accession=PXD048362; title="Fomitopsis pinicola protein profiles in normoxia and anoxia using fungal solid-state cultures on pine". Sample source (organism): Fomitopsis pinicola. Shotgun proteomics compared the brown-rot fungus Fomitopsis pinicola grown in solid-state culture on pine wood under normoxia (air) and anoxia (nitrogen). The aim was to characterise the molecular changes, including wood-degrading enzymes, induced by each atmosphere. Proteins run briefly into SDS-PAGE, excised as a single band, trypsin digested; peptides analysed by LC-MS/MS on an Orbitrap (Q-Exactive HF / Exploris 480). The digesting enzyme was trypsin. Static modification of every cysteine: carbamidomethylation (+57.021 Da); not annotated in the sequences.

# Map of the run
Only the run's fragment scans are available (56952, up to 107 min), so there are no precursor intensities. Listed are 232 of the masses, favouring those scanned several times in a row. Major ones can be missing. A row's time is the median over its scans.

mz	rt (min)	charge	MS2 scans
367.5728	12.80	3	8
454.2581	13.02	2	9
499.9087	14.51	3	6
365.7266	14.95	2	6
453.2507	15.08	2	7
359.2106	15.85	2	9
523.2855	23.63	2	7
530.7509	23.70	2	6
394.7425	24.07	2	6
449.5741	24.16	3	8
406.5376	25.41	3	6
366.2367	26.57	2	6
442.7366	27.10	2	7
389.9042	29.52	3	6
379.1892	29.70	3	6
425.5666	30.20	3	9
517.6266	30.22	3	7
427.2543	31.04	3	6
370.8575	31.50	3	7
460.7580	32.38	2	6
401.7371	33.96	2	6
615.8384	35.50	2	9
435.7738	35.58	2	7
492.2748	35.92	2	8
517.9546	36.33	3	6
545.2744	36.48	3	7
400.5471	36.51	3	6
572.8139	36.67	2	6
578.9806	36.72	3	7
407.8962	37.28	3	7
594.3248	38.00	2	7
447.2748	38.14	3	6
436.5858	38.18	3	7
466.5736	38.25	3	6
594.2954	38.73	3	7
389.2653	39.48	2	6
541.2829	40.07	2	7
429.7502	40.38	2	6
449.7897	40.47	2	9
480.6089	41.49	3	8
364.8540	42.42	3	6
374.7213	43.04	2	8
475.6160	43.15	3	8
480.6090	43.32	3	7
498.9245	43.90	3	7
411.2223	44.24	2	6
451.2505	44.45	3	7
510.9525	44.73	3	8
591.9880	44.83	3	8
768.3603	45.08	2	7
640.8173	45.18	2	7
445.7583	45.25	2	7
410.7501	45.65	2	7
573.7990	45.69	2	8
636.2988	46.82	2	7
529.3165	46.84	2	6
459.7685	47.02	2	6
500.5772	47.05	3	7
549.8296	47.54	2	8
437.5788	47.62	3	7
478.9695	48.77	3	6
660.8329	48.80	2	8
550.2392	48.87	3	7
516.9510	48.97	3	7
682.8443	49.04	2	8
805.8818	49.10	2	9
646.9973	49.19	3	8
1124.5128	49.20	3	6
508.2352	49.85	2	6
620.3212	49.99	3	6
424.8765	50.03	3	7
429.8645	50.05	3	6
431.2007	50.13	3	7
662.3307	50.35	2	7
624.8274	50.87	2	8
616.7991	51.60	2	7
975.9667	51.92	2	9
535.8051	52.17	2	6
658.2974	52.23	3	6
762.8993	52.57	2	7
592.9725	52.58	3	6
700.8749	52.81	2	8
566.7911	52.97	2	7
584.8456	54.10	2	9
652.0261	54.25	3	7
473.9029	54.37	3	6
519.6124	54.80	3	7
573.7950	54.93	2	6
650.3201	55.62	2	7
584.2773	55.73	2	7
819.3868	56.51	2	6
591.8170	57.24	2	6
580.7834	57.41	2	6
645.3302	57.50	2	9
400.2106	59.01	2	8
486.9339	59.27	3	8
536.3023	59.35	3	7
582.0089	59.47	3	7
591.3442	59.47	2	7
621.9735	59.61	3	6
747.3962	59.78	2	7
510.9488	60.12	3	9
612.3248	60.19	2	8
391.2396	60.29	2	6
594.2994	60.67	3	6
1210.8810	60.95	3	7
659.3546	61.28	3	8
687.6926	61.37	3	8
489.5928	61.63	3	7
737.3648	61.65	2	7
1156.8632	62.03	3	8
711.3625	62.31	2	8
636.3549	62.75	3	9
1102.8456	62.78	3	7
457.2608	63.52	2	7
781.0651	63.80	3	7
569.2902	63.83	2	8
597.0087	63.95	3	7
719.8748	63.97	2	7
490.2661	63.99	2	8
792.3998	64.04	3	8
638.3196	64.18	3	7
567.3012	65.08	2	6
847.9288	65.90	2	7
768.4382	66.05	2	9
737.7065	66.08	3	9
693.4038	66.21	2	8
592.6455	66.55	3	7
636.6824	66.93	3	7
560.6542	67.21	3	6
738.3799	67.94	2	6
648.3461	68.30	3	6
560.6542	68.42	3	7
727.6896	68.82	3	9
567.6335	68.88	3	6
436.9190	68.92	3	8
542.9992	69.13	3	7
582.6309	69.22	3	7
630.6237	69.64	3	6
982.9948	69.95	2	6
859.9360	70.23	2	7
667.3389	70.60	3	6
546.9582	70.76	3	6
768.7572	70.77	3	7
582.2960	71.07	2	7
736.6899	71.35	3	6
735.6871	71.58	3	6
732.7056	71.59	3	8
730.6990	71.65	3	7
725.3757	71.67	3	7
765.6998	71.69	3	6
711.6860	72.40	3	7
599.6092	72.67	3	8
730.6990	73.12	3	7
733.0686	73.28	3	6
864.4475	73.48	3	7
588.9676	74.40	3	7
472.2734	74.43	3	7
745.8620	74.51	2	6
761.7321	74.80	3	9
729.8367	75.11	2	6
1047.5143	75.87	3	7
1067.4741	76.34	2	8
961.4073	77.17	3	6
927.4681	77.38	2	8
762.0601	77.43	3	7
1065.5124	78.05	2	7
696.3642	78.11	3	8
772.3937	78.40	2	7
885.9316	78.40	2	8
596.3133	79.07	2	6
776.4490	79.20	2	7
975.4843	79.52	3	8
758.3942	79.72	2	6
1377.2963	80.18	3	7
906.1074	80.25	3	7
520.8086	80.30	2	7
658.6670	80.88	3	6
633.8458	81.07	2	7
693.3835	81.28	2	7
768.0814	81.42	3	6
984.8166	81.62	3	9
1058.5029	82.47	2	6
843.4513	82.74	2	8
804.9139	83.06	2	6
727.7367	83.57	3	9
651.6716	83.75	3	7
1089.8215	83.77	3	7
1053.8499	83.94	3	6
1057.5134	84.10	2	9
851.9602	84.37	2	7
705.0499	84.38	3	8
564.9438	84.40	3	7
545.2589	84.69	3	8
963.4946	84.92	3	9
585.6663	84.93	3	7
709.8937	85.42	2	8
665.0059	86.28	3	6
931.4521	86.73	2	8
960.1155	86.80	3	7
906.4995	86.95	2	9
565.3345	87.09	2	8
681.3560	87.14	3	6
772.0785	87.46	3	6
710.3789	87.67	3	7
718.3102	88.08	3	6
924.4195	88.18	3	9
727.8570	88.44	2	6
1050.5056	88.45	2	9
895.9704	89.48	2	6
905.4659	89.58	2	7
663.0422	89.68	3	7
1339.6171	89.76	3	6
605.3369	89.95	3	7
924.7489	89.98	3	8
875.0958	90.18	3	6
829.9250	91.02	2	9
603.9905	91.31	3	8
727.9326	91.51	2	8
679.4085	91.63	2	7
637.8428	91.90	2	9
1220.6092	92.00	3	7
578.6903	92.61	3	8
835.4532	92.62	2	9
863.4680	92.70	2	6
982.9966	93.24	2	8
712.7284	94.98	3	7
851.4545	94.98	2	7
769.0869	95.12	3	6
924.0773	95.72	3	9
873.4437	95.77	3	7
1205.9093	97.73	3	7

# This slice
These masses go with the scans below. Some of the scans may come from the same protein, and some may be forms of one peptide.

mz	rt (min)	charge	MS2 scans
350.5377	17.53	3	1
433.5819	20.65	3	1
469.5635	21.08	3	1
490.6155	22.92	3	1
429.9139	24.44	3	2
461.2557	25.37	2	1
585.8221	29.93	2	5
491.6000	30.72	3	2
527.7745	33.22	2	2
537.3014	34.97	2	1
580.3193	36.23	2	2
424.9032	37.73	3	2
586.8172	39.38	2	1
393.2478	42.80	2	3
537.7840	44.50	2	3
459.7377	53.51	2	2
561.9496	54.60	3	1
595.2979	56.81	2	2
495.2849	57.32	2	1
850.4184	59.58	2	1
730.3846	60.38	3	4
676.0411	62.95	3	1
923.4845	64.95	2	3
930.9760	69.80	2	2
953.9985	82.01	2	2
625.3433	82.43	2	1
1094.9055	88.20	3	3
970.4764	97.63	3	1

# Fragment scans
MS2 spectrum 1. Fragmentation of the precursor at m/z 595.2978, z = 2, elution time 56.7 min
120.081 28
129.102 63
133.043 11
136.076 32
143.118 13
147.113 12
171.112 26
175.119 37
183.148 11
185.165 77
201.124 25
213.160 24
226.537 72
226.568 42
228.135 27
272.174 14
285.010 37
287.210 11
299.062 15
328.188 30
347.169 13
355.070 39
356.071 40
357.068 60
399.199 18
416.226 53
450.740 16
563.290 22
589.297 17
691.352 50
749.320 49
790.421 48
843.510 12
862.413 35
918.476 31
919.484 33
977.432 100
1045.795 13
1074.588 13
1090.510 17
Peak assignments: y8 (977.432), a2 (185.165), y6 (749.320), y1 (175.119), y7 (862.413), b3 (328.188), b2 (213.160), y5 (589.297), y9 (1090.510), y3 (347.169), imm C(cam) (133.043)
Ranking:
#1 VLDLCIEGDR | 99%
From: Peptidase M24 domain-containing protein (FOMPIDRAFT_1023315, S8FTC9, Fomitopsis schrenkii)
Probable co-eluting peptide: LGVQVQFPGSR, 2+, precursor 594.33. Ions: b2 (171.112), y4 (416.226), y5 (563.290), y6 (691.352), y7 (790.421), y8 (918.476)

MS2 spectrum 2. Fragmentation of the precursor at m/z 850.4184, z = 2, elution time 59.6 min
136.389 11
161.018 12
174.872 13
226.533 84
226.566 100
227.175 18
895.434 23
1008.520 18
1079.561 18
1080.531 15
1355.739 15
Peak assignments: y8 (895.434), y10 (1079.561), y9 (1008.520)
Ranking:
#1 QELSYALYAQDAATR | 60%
From: Pre-mRNA-processing factor 19 (FOMPIDRAFT_1157582, S8EJI4, Fomitopsis schrenkii), if the peptide is right

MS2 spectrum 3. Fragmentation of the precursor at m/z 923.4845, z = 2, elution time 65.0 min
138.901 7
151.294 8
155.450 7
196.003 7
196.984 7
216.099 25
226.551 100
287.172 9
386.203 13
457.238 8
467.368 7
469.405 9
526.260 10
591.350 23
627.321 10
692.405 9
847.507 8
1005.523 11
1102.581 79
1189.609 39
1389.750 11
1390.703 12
Peak assignments: y10 (1102.581), y11 (1189.609), b3 (216.099), y5 (591.350), b5 (386.203), y13 (1389.750), y9 (1005.523), b7-H2O (526.260), y6 (692.405), b6 (457.238)
Ranking:
#1 SGAVAASLSPPESTPFTVK | 90%
From: Pre-mRNA-processing factor 19 (FOMPIDRAFT_1157582, S8EJI4, Fomitopsis schrenkii)

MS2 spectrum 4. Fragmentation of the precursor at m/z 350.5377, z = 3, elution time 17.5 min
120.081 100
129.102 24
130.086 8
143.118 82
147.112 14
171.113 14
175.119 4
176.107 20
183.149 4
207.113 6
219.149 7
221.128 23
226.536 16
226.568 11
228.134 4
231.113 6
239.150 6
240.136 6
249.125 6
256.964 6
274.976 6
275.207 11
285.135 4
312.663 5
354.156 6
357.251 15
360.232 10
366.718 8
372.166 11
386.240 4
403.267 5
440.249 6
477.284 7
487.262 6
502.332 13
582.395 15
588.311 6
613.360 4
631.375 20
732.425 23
Peak assignments: imm F (120.081), a2 (143.118), y1-H2O (129.102), FT-CO internal (221.128), y6 (732.425), y5 (631.375), y1 (147.112), b2 (171.113), y4 (502.332), y2 (275.207), y1-NH3 (130.086), y6^2 (366.718), y7^2 (440.249), FT-H2O internal (231.113), FT internal (249.125), y3 (403.267), y5-H2O (613.360), VQ internal (228.134), y3-NH3 (386.240)
Ranking:
#1 AVFTEVQKK | 99%
From: Peptidase M24 domain-containing protein (FOMPIDRAFT_1023315, S8FTC9, Fomitopsis schrenkii)

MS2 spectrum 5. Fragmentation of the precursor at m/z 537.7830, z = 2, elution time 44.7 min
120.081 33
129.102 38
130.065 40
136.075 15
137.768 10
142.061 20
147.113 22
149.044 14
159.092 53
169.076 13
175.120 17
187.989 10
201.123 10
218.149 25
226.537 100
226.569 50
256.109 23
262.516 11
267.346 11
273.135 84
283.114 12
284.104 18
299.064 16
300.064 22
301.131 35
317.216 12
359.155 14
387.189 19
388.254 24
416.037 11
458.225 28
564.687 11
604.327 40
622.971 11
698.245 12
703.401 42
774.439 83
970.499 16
Peak assignments: a2 (273.135), y8 (774.439), imm W (159.092), y7 (703.401), y6 (604.327), y1-H2O (129.102), b2 (301.131), y2 (218.149), y4 (388.254), y1 (147.113), AVTD internal (387.189), b2-NH3 (284.104), y3 (317.216), b2-H2O (283.114), y2-NH3 (201.123)
Ranking:
#1 NWAVTDAVAK | 99%
From: Peptidase M24 domain-containing protein (FOMPIDRAFT_1023315, S8FTC9, Fomitopsis schrenkii)

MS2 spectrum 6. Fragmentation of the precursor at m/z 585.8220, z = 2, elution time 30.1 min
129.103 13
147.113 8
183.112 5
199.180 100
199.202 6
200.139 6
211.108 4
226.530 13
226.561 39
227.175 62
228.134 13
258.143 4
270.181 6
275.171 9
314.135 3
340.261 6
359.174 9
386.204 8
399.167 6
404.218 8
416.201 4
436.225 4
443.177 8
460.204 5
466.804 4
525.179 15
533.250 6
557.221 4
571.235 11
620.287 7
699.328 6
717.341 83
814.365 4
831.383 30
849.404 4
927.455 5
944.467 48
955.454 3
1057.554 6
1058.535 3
Peak assignments: a2 (199.180), y6 (717.341), b2 (227.175), y8 (944.467), y7 (831.383), y1-H2O (129.103), LN internal (228.134), PSEEQ internal (571.235), y2 (275.171), y6^2 (359.174), y3-H2O (386.204), PSEE internal (443.177), y1 (147.113), y3 (404.218), y5 (620.287), LN-CO internal (200.139), y4 (533.250), y9 (1057.554), b3 (340.261), y6-H2O (699.328), y2-NH3 (258.143), y7-NH3 (814.365), y7^2 (416.201), PSE internal (314.135)
Ranking:
#1 IILNPSEEQK | 99%
From: Peptidase M24 domain-containing protein (FOMPIDRAFT_1023315, S8FTC9, Fomitopsis schrenkii)

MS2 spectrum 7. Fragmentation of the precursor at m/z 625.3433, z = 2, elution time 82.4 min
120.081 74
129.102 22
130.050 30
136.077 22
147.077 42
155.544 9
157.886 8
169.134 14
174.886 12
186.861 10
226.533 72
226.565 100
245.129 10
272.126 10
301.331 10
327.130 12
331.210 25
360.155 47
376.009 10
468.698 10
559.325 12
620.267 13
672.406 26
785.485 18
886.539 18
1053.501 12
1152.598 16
Peak assignments: imm F (120.081), y6 (672.406), y3 (331.210), y8 (886.539), y7 (785.485), y5 (559.325), DGV internal (272.126)
Ranking:
#1 ESFTLLLDGVR | 99%
From: SCD domain-containing protein (FOMPIDRAFT_1116844, S8EG01, Fomitopsis schrenkii)

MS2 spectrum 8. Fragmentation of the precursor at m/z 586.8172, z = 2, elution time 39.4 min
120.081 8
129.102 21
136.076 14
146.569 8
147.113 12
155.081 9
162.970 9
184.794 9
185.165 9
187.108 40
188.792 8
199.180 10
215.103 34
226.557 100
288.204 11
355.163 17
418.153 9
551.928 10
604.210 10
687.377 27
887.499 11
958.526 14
Peak assignments: a2 (187.108), b2 (215.103), y7 (687.377), y1-H2O (129.102), b4-H2O (355.163), y10 (958.526), y1 (147.113), y9 (887.499)
Ranking:
#1 DVASIVGAGQQK | 90%
From: SCD domain-containing protein (FOMPIDRAFT_1116844, S8EG01, Fomitopsis schrenkii)

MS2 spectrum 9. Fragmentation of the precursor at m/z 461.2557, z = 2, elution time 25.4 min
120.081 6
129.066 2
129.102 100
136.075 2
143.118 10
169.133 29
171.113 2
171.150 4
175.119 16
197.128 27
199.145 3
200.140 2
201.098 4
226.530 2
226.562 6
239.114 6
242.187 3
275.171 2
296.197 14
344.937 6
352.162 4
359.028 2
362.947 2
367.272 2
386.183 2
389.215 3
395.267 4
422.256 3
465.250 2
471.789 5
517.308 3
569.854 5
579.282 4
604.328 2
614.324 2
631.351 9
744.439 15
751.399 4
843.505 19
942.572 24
Relative to scan 4, this peptide measures about 128.09 Da lighter. The peaks in common include scan 4's b2. Shifted by that mass: that scan's y3 to 275.171 (y2 here), y6 to 604.328 (y5 here).
Peak assignments: y1-H2O (129.102), a2 (143.118), imm F (120.081), y6 (751.399), y5 (604.328), b2 (171.113), y2 (275.171)
Ranking:
#1 AVFTEVQK | 90%
From: Peptidase M24 domain-containing protein (FOMPIDRAFT_1023315, S8FTC9, Fomitopsis schrenkii)

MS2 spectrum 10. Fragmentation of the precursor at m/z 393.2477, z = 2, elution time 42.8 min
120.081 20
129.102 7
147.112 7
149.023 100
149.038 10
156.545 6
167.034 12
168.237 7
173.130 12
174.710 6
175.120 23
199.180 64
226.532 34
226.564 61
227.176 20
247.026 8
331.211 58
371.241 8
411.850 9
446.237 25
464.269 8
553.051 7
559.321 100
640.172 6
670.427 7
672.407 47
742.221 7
Compared with scan 7, the neutral mass is about 464.19 Da lighter. Shared peaks include scan 7's y3, y5 and y6.
Peak assignments: y5 (559.321), a2 (199.180), y3 (331.211), y6 (672.407), y4 (446.237), y1 (175.120), b2 (227.176)
Ranking:
#1 LLLDGVR | 75%
#2 ILLDGVR | 10%
From: SCD domain-containing protein (FOMPIDRAFT_1116844, S8EG01, Fomitopsis schrenkii)

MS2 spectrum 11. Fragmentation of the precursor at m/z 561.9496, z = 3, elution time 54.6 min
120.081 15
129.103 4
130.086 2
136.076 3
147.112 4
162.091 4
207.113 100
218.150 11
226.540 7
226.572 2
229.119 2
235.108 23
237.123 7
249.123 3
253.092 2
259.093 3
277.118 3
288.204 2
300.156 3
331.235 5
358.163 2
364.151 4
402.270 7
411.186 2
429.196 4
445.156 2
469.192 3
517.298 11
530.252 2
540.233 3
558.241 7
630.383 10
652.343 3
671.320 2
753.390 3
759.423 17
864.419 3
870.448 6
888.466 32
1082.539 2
Peak assignments: a2 (237.123), y6 (652.343), y7 (753.390), imm Y (136.076), y10 (1082.539)
Ranking:
#1 TYSLHDLTTGSAVYR | 60%
From: Pre-mRNA-processing factor 19 (FOMPIDRAFT_1157582, S8EJI4, Fomitopsis schrenkii), if the peptide is right
Probable co-eluting peptide: SFEEIDAIAK, 2+, precursor 561.79. Ions: y1 (147.112), y2 (218.150), b2 (235.108), y3 (331.235), b3 (364.151), y4 (402.270), y5 (517.298), y6 (630.383), y7 (759.423), y8 (888.466)

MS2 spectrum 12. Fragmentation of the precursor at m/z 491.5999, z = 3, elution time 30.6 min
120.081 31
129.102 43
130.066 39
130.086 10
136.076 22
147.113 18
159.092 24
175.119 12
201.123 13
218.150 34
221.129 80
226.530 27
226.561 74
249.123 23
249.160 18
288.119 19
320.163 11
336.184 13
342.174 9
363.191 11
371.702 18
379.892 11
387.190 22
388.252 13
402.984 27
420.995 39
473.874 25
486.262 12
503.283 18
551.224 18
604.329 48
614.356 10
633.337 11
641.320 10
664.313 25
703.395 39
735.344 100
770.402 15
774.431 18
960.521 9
Relative to scan 5, the neutral mass is about 398.23 Da heavier. The peaks in common include that scan's y1, y2, y4, y6, y7 and y8.
Peak assignments: y6 (604.329), a2 (129.102), y7 (703.395), y2 (218.150), imm W (159.092), AVTD internal (387.190), TDA internal (288.119), y1 (147.113), y5 (503.283), y8 (774.431), b7 (770.402), y2-NH3 (201.123), y4 (388.252), y5-NH3 (486.262), y1-NH3 (130.086), y9 (960.521)
Ranking:
#1 VGNKNWAVTDAVAK | 99%
From: Peptidase M24 domain-containing protein (FOMPIDRAFT_1023315, S8FTC9, Fomitopsis schrenkii)
Probable co-eluting peptide: TFAIECSR, 2+, precursor 492.23. Ions: y1 (175.119), b2 (249.123), b3 (320.163), y4 (551.224), y5 (664.313), y6 (735.344)

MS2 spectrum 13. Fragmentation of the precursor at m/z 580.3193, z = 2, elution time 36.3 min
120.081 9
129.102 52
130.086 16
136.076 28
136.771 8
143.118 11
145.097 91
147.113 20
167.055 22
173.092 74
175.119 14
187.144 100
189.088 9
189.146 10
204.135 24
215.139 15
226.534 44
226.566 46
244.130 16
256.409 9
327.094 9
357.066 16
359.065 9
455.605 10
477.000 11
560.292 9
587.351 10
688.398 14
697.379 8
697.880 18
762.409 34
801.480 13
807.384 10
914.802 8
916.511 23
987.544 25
Peak assignments: a2 (145.097), b2 (173.092), y1-H2O (129.102), y9 (987.544), y8 (916.511), y1 (147.113), b3 (244.130), y1-NH3 (130.086), y6 (688.398), y7 (801.480), y5 (587.351)
Ranking:
#1 TAADITNNVIK | 99%
From: Peptidase M24 domain-containing protein (FOMPIDRAFT_1023315, S8FTC9, Fomitopsis schrenkii)

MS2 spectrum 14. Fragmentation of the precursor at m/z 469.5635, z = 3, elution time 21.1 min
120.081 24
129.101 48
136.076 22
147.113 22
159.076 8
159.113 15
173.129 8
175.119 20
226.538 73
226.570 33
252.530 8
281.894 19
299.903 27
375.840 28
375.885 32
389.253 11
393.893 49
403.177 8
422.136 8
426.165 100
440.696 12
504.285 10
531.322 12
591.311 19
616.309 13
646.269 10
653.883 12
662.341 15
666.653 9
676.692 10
Peak assignments: y1 (175.119), y5 (591.311), y6 (662.341), y3 (389.253), y4 (504.285), b6 (646.269)
Ranking:
#1 KGEDESVASDITR | 90%
From: SCD domain-containing protein (FOMPIDRAFT_1116844, S8EG01, Fomitopsis schrenkii)

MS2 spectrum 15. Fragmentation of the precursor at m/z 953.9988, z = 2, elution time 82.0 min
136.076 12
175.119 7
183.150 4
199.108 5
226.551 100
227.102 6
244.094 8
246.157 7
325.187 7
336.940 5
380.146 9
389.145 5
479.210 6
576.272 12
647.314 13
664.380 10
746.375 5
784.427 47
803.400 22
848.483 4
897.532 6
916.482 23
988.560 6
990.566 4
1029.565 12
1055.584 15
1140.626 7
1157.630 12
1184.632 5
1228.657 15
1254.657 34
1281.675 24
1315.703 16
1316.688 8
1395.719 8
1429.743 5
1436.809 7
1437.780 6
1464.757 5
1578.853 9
Peak assignments: y10 (916.482), y9 (803.400), y14 (1315.703), y13 (1228.657), y7 (647.314), y6 (576.272), y11 (1029.565), y12 (1157.630), imm Y (136.076), TYD internal (380.146), y2 (246.157), y1 (175.119), b4 (479.210), y8 (746.375)
Ranking:
#1 VTYDLSAQLLGVAGSEGAR | 99%
From: Pre-mRNA-processing factor 19 (FOMPIDRAFT_1157582, S8EJI4, Fomitopsis schrenkii)

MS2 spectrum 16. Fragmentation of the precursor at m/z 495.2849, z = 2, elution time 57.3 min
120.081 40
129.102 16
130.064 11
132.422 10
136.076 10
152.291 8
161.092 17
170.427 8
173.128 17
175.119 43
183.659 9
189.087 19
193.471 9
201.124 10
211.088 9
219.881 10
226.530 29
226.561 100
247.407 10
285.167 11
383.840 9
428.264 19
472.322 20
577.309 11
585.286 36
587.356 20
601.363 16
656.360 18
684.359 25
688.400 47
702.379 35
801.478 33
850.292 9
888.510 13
Peak assignments: y6 (688.400), y1 (175.119), y7 (801.478), y4 (472.322), b2 (189.087), a2 (161.092), y5 (601.363), y8 (888.510)
Ranking:
#1 TSLSELIAR | 99%
From: SCD domain-containing protein (FOMPIDRAFT_1116844, S8EG01, Fomitopsis schrenkii)

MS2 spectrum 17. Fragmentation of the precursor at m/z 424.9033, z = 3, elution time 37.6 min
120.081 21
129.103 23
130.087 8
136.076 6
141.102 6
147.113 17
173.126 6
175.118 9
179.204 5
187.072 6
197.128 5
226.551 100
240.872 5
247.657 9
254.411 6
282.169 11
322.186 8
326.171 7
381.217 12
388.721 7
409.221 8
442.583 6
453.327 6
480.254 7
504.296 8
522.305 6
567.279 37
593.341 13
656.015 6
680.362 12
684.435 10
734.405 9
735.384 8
Peak assignments: y5 (567.279), y1-H2O (129.103), imm F (120.081), y1 (147.113), b6 (593.341), y3 (381.217), y6 (680.362), b5-H2O (504.296), y1-NH3 (130.087), b4 (409.221), b3 (322.186), b5 (522.305)
Ranking:
#1 IAHSIALGESFK | 99%
From: Pre-mRNA-processing factor 19 (FOMPIDRAFT_1157582, S8EJI4, Fomitopsis schrenkii)

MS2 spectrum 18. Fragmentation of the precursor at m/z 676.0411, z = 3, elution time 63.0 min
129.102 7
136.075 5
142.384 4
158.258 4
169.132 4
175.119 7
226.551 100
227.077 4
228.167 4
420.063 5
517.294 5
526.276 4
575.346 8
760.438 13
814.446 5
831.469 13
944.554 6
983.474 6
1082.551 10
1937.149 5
Peak assignments: y7 (760.438), y8 (831.469), b10 (1082.551), y5 (575.346), y1 (175.119), y9 (944.554), y8-NH3 (814.446)
Ranking:
#1 QFLSHSSPVVLANAVTTVR | 90%
From: SCD domain-containing protein (FOMPIDRAFT_1116844, S8EG01, Fomitopsis schrenkii)

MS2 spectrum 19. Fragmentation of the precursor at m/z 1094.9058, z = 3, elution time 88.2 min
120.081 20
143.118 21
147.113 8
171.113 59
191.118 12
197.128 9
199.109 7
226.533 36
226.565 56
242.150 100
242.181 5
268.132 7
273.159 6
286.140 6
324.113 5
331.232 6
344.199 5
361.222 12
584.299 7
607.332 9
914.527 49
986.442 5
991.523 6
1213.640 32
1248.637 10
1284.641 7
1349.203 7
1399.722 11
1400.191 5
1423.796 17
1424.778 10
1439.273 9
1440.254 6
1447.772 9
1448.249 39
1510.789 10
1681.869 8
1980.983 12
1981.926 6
Peak assignments: b3 (242.150), b2 (171.113), y9 (914.527), y12 (1213.640), a2 (143.118), imm F (120.081), y14 (1423.796), y15 (1510.789), y24^2 (1248.637), y28^2 (1447.772), y12^2 (607.332), y1 (147.113), PT internal (199.109), b13-H2O (1284.641), PASSQI internal (584.299), PTS internal (286.140), y3 (331.232)
Ranking:
#1 GIAFPTSISVNNTVSHFSPLPSDPASSQILAK | 90%
From: Peptidase M24 domain-containing protein (FOMPIDRAFT_1023315, S8FTC9, Fomitopsis schrenkii)

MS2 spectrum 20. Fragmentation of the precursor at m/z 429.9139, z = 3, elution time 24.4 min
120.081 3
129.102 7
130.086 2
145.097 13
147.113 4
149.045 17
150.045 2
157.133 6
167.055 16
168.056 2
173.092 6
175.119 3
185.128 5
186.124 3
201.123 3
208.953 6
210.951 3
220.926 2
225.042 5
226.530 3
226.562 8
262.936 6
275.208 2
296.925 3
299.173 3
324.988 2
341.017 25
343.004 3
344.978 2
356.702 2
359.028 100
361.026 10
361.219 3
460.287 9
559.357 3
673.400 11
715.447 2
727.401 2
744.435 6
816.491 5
Against scan 13, this peptide measures about 128.10 Da heavier. Shared peaks include that scan's b2 and y1. Moved by the same mass: scan 13's y5 to 715.447 (y6 here), y6 to 816.491 (y7 here).
Peak assignments: a2 (145.097), y1-H2O (129.102), b2 (173.092), y7 (816.491), y1 (147.113), y1-NH3 (130.086), y2 (275.208), y6 (715.447)
Ranking:
#1 TAADITNNVIKK | 90%
From: Peptidase M24 domain-containing protein (FOMPIDRAFT_1023315, S8FTC9, Fomitopsis schrenkii)
Probable co-eluting peptide: LANVVVSR, 2+, precursor 429.26. Ions: y1 (175.119), b2 (185.128), b3 (299.173), y3 (361.219), y4 (460.287), y5 (559.357), y6 (673.400), y7 (744.435)

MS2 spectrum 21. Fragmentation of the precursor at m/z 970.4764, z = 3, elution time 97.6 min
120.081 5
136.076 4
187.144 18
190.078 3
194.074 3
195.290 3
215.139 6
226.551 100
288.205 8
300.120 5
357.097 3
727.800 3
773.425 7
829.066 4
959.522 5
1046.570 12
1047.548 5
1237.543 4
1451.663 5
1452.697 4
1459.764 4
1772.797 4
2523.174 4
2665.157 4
Peak assignments: a2 (187.144), y9 (1046.570), y2 (288.205), y6 (773.425), b2 (215.139), y8 (959.522), imm F (120.081), b13 (1451.663), PDS internal (300.120), imm Y (136.076)
Ranking:
#1 TLSFSENGYHMLAPDSLSSVAIWDLR | 60%
From: Pre-mRNA-processing factor 19 (FOMPIDRAFT_1157582, S8EJI4, Fomitopsis schrenkii), if the peptide is right

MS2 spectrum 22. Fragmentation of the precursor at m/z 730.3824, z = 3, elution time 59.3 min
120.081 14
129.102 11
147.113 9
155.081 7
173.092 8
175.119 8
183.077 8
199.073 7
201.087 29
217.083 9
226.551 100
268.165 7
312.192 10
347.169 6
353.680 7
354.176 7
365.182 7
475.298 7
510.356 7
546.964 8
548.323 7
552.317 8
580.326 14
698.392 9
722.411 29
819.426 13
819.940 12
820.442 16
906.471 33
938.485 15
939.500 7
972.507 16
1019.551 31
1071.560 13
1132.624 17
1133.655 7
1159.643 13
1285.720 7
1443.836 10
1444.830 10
Peak assignments: y9 (906.471), y10 (1019.551), b2 (201.087), y14^2 (722.411), y11 (1132.624), b19^2 (972.507), y18^2 (938.485), y8 (819.426), y14 iso1 (1444.830), PTL internal (312.192), y14 (1443.836), b2-H2O (183.077), y1 (175.119), a2 (173.092), y4 (475.298)
Ranking:
#1 EAISESEPTLLLSASADKTAR | 99%
From: Pre-mRNA-processing factor 19 (FOMPIDRAFT_1157582, S8EJI4, Fomitopsis schrenkii)

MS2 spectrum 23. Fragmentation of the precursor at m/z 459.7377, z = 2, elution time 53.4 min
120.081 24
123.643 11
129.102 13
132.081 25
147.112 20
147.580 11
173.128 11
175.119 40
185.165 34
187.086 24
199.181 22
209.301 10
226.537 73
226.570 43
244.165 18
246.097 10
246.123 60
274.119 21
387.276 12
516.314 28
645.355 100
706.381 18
Peak assignments: y5 (645.355), a2 (246.123), y1 (175.119), y4 (516.314), b2 (274.119), y3 (387.276)
Ranking:
#1 SWEELVR | 75%
From: Pre-mRNA-processing factor 19 (FOMPIDRAFT_1157582, S8EJI4, Fomitopsis schrenkii), if the peptide is right

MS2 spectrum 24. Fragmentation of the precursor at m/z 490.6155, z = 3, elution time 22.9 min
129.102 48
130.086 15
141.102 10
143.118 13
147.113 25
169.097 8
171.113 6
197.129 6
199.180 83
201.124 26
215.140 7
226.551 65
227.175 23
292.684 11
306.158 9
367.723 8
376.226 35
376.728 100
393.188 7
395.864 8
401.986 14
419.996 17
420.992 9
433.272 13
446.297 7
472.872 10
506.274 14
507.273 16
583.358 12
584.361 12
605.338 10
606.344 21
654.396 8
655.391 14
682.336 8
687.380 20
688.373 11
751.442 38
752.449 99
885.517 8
Peak assignments: y1-H2O (129.102), y1 (147.113), y1-NH3 (130.086), y7 (885.517), a2 (215.140)
Ranking:
#1 ELLTQPLREDKK | 60%
From: Peptidase M24 domain-containing protein (FOMPIDRAFT_1023315, S8FTC9, Fomitopsis schrenkii), if the peptide is right
Probable co-eluting peptide: ILPAHSLVK, 2+, precursor 489.31. Ions: b2 (227.175), y4 (446.297), y5 (583.358), y6 (654.396), y7 (751.442)

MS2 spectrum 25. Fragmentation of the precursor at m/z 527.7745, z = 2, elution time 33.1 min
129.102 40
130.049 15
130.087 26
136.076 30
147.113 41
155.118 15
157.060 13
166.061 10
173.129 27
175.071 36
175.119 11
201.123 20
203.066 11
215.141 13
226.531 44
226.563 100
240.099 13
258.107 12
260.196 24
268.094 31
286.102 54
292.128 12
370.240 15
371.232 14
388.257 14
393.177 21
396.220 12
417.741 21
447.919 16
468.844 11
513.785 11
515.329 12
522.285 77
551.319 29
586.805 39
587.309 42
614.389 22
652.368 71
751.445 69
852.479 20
Peak assignments: y5 (652.368), y6 (751.445), b3-H2O (286.102), y1 (147.113), y1-H2O (129.102), a2 (175.071), imm Y (136.076), y4 (551.319), TV-CO internal (173.129), y1-NH3 (130.087), y2 (260.196), y7-H2O^2 (417.741), TYQ internal (393.177), TV internal (201.123), y7 (852.479), y3 (388.257), y3-NH3 (371.232), YQ internal (292.128), b2 (203.066)
Ranking:
#1 DSTVTYQLK | 99%
From: Peptidase M24 domain-containing protein (FOMPIDRAFT_1023315, S8FTC9, Fomitopsis schrenkii)

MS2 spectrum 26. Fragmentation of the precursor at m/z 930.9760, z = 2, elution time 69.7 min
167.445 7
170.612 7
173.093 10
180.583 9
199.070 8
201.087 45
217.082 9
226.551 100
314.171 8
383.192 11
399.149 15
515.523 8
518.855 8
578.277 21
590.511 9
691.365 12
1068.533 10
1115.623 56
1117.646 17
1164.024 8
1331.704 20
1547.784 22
Compared with scan 22, the neutral mass is about 328.19 Da lighter. The peaks in common include that scan's b2. Shifted by that mass: that scan's y9 to 578.277 (y6 here), y10 to 691.365 (y7 here), y14 to 1115.623 (y11 here).
Peak assignments: y11 (1115.623), b2 (201.087), y15 (1547.784), y6 (578.277), y13 (1331.704), y7 (691.365), b4-H2O (383.192), a2 (173.093), SE internal (217.082), b3 (314.171), SE-H2O internal (199.070)
Ranking:
#1 EAISESEPTLLLSASADK | 90%
From: Pre-mRNA-processing factor 19 (FOMPIDRAFT_1157582, S8EJI4, Fomitopsis schrenkii)

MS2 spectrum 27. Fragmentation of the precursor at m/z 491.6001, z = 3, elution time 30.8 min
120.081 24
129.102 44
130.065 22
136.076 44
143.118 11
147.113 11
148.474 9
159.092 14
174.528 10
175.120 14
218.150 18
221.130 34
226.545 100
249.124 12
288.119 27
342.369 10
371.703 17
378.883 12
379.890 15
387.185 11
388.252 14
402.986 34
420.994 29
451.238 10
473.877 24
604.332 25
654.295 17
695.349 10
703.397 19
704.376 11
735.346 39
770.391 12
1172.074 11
The same precursor as scan 12 and at about the same time. The peaks in common include that scan's b7, y1, y2, y4, y6 and y7.
Peak assignments: a2 (129.102), TDA internal (288.119), y6 (604.332), y7 (703.397), y2 (218.150), imm W (159.092), y4 (388.252), b7 (770.391), AVTD internal (387.185), y1 (147.113)
Ranking:
#1 VGNKNWAVTDAVAK | 90%
From: Peptidase M24 domain-containing protein (FOMPIDRAFT_1023315, S8FTC9, Fomitopsis schrenkii)

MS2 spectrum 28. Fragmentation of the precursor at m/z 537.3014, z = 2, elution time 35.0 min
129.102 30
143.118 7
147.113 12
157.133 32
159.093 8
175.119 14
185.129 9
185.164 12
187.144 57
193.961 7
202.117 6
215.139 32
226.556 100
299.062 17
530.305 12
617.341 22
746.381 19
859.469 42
Peak assignments: a2 (187.144), y8 (859.469), b2 (215.139), y6 (617.341), y7 (746.381), y1 (175.119), y5 (530.305)
Ranking:
#1 TILESGQIGR | 99%
From: NAD-binding protein (FOMPIDRAFT_73828, S8DN14, Fomitopsis schrenkii)

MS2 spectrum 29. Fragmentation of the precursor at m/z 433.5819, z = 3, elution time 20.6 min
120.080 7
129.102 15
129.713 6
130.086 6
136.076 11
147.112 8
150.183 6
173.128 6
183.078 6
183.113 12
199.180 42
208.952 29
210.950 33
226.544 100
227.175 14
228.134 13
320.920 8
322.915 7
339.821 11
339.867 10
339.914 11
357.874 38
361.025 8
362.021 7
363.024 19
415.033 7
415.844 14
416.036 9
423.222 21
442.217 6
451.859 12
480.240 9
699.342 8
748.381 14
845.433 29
Compared with scan 6, the neutral mass is about 128.09 Da heavier. The peaks in common include scan 6's b2 and y1. Shifted by that mass, divided by the ion's charge: scan 6's y5 to 748.381 (y6 here), y6 to 845.433 (y7 here), y6^2 to 423.222 (y7^2 here), y7^2 to 480.240 (y8^2 here).
Peak assignments: a2 (199.180), y7 (845.433), y7^2 (423.222), y1-H2O (129.102), b2 (227.175), y6 (748.381), y8^2 (480.240), y1 (147.112), y1-NH3 (130.086)
Ranking:
#1 IILNPSEEQKK | 99%
From: Peptidase M24 domain-containing protein (FOMPIDRAFT_1023315, S8FTC9, Fomitopsis schrenkii)

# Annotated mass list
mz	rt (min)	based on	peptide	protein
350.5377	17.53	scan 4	AVFTEVQKK	Peptidase M24 domain-containing protein (S8FTC9)
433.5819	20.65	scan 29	IILNPSEEQKK	Peptidase M24 domain-containing protein (S8FTC9)
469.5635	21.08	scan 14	KGEDESVASDITR	SCD domain-containing protein (S8EG01)
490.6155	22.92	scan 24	ELLTQPLREDKK (uncertain)	Peptidase M24 domain-containing protein (S8FTC9), if the peptide is right
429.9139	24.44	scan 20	TAADITNNVIKK	Peptidase M24 domain-containing protein (S8FTC9)
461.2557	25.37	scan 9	AVFTEVQK	Peptidase M24 domain-containing protein (S8FTC9)
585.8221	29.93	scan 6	IILNPSEEQK	Peptidase M24 domain-containing protein (S8FTC9)
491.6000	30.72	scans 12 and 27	VGNKNWAVTDAVAK	Peptidase M24 domain-containing protein (S8FTC9)
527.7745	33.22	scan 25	DSTVTYQLK	Peptidase M24 domain-containing protein (S8FTC9)
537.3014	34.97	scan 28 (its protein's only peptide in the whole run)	TILESGQIGR	NAD-binding protein (S8DN14) (rests on one peptide)
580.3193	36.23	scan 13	TAADITNNVIK	Peptidase M24 domain-containing protein (S8FTC9)
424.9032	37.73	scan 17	IAHSIALGESFK	Pre-mRNA-processing factor 19 (S8EJI4)
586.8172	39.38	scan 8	DVASIVGAGQQK	SCD domain-containing protein (S8EG01)
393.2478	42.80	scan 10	LLLDGVR (I or L uncertain)	SCD domain-containing protein (S8EG01)
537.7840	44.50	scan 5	NWAVTDAVAK	Peptidase M24 domain-containing protein (S8FTC9)
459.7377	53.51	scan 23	SWEELVR (uncertain)	Pre-mRNA-processing factor 19 (S8EJI4), if the peptide is right
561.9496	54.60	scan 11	TYSLHDLTTGSAVYR (uncertain)	Pre-mRNA-processing factor 19 (S8EJI4), if the peptide is right
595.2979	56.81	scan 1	VLDLCIEGDR	Peptidase M24 domain-containing protein (S8FTC9)
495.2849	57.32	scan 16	TSLSELIAR	SCD domain-containing protein (S8EG01)
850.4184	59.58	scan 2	QELSYALYAQDAATR (uncertain)	Pre-mRNA-processing factor 19 (S8EJI4), if the peptide is right
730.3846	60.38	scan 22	EAISESEPTLLLSASADKTAR	Pre-mRNA-processing factor 19 (S8EJI4)
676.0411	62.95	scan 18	QFLSHSSPVVLANAVTTVR	SCD domain-containing protein (S8EG01)
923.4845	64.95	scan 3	SGAVAASLSPPESTPFTVK	Pre-mRNA-processing factor 19 (S8EJI4)
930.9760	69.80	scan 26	EAISESEPTLLLSASADK	Pre-mRNA-processing factor 19 (S8EJI4)
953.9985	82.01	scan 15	VTYDLSAQLLGVAGSEGAR	Pre-mRNA-processing factor 19 (S8EJI4)
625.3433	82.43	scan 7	ESFTLLLDGVR	SCD domain-containing protein (S8EG01)
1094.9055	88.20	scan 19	GIAFPTSISVNNTVSHFSPLPSDPASSQILAK	Peptidase M24 domain-containing protein (S8FTC9)
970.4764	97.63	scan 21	TLSFSENGYHMLAPDSLSSVAIWDLR (uncertain)	Pre-mRNA-processing factor 19 (S8EJI4), if the peptide is right

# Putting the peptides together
- Scans 1, 4, 5, 6, 9, 12, 13, 19, 20, 25, 27 and 29: 11 peptides of Peptidase M24 domain-containing protein (FOMPIDRAFT_1023315, S8FTC9, Fomitopsis schrenkii). These scans cover residues 25-36, 47-56, 78-109, 166-179, 208-218, 258-266 and 272-280 of its 393 residues. Scan 24 may belong here too.
- Scans 3, 15, 17, 22 and 26: 5 peptides of Pre-mRNA-processing factor 19 (FOMPIDRAFT_1157582, S8EJI4, Fomitopsis schrenkii). These scans cover residues 265-285, 379-397, 427-438 and 442-460 of its 506 residues. Scans 2, 11, 21 and 23 may belong here too.
- Scans 7, 8, 10, 14, 16 and 18: 6 peptides of SCD domain-containing protein (FOMPIDRAFT_1116844, S8EG01, Fomitopsis schrenkii). These scans cover residues 244-252, 577-588, 672-684, 738-756 and 1109-1119 of its 1420 residues.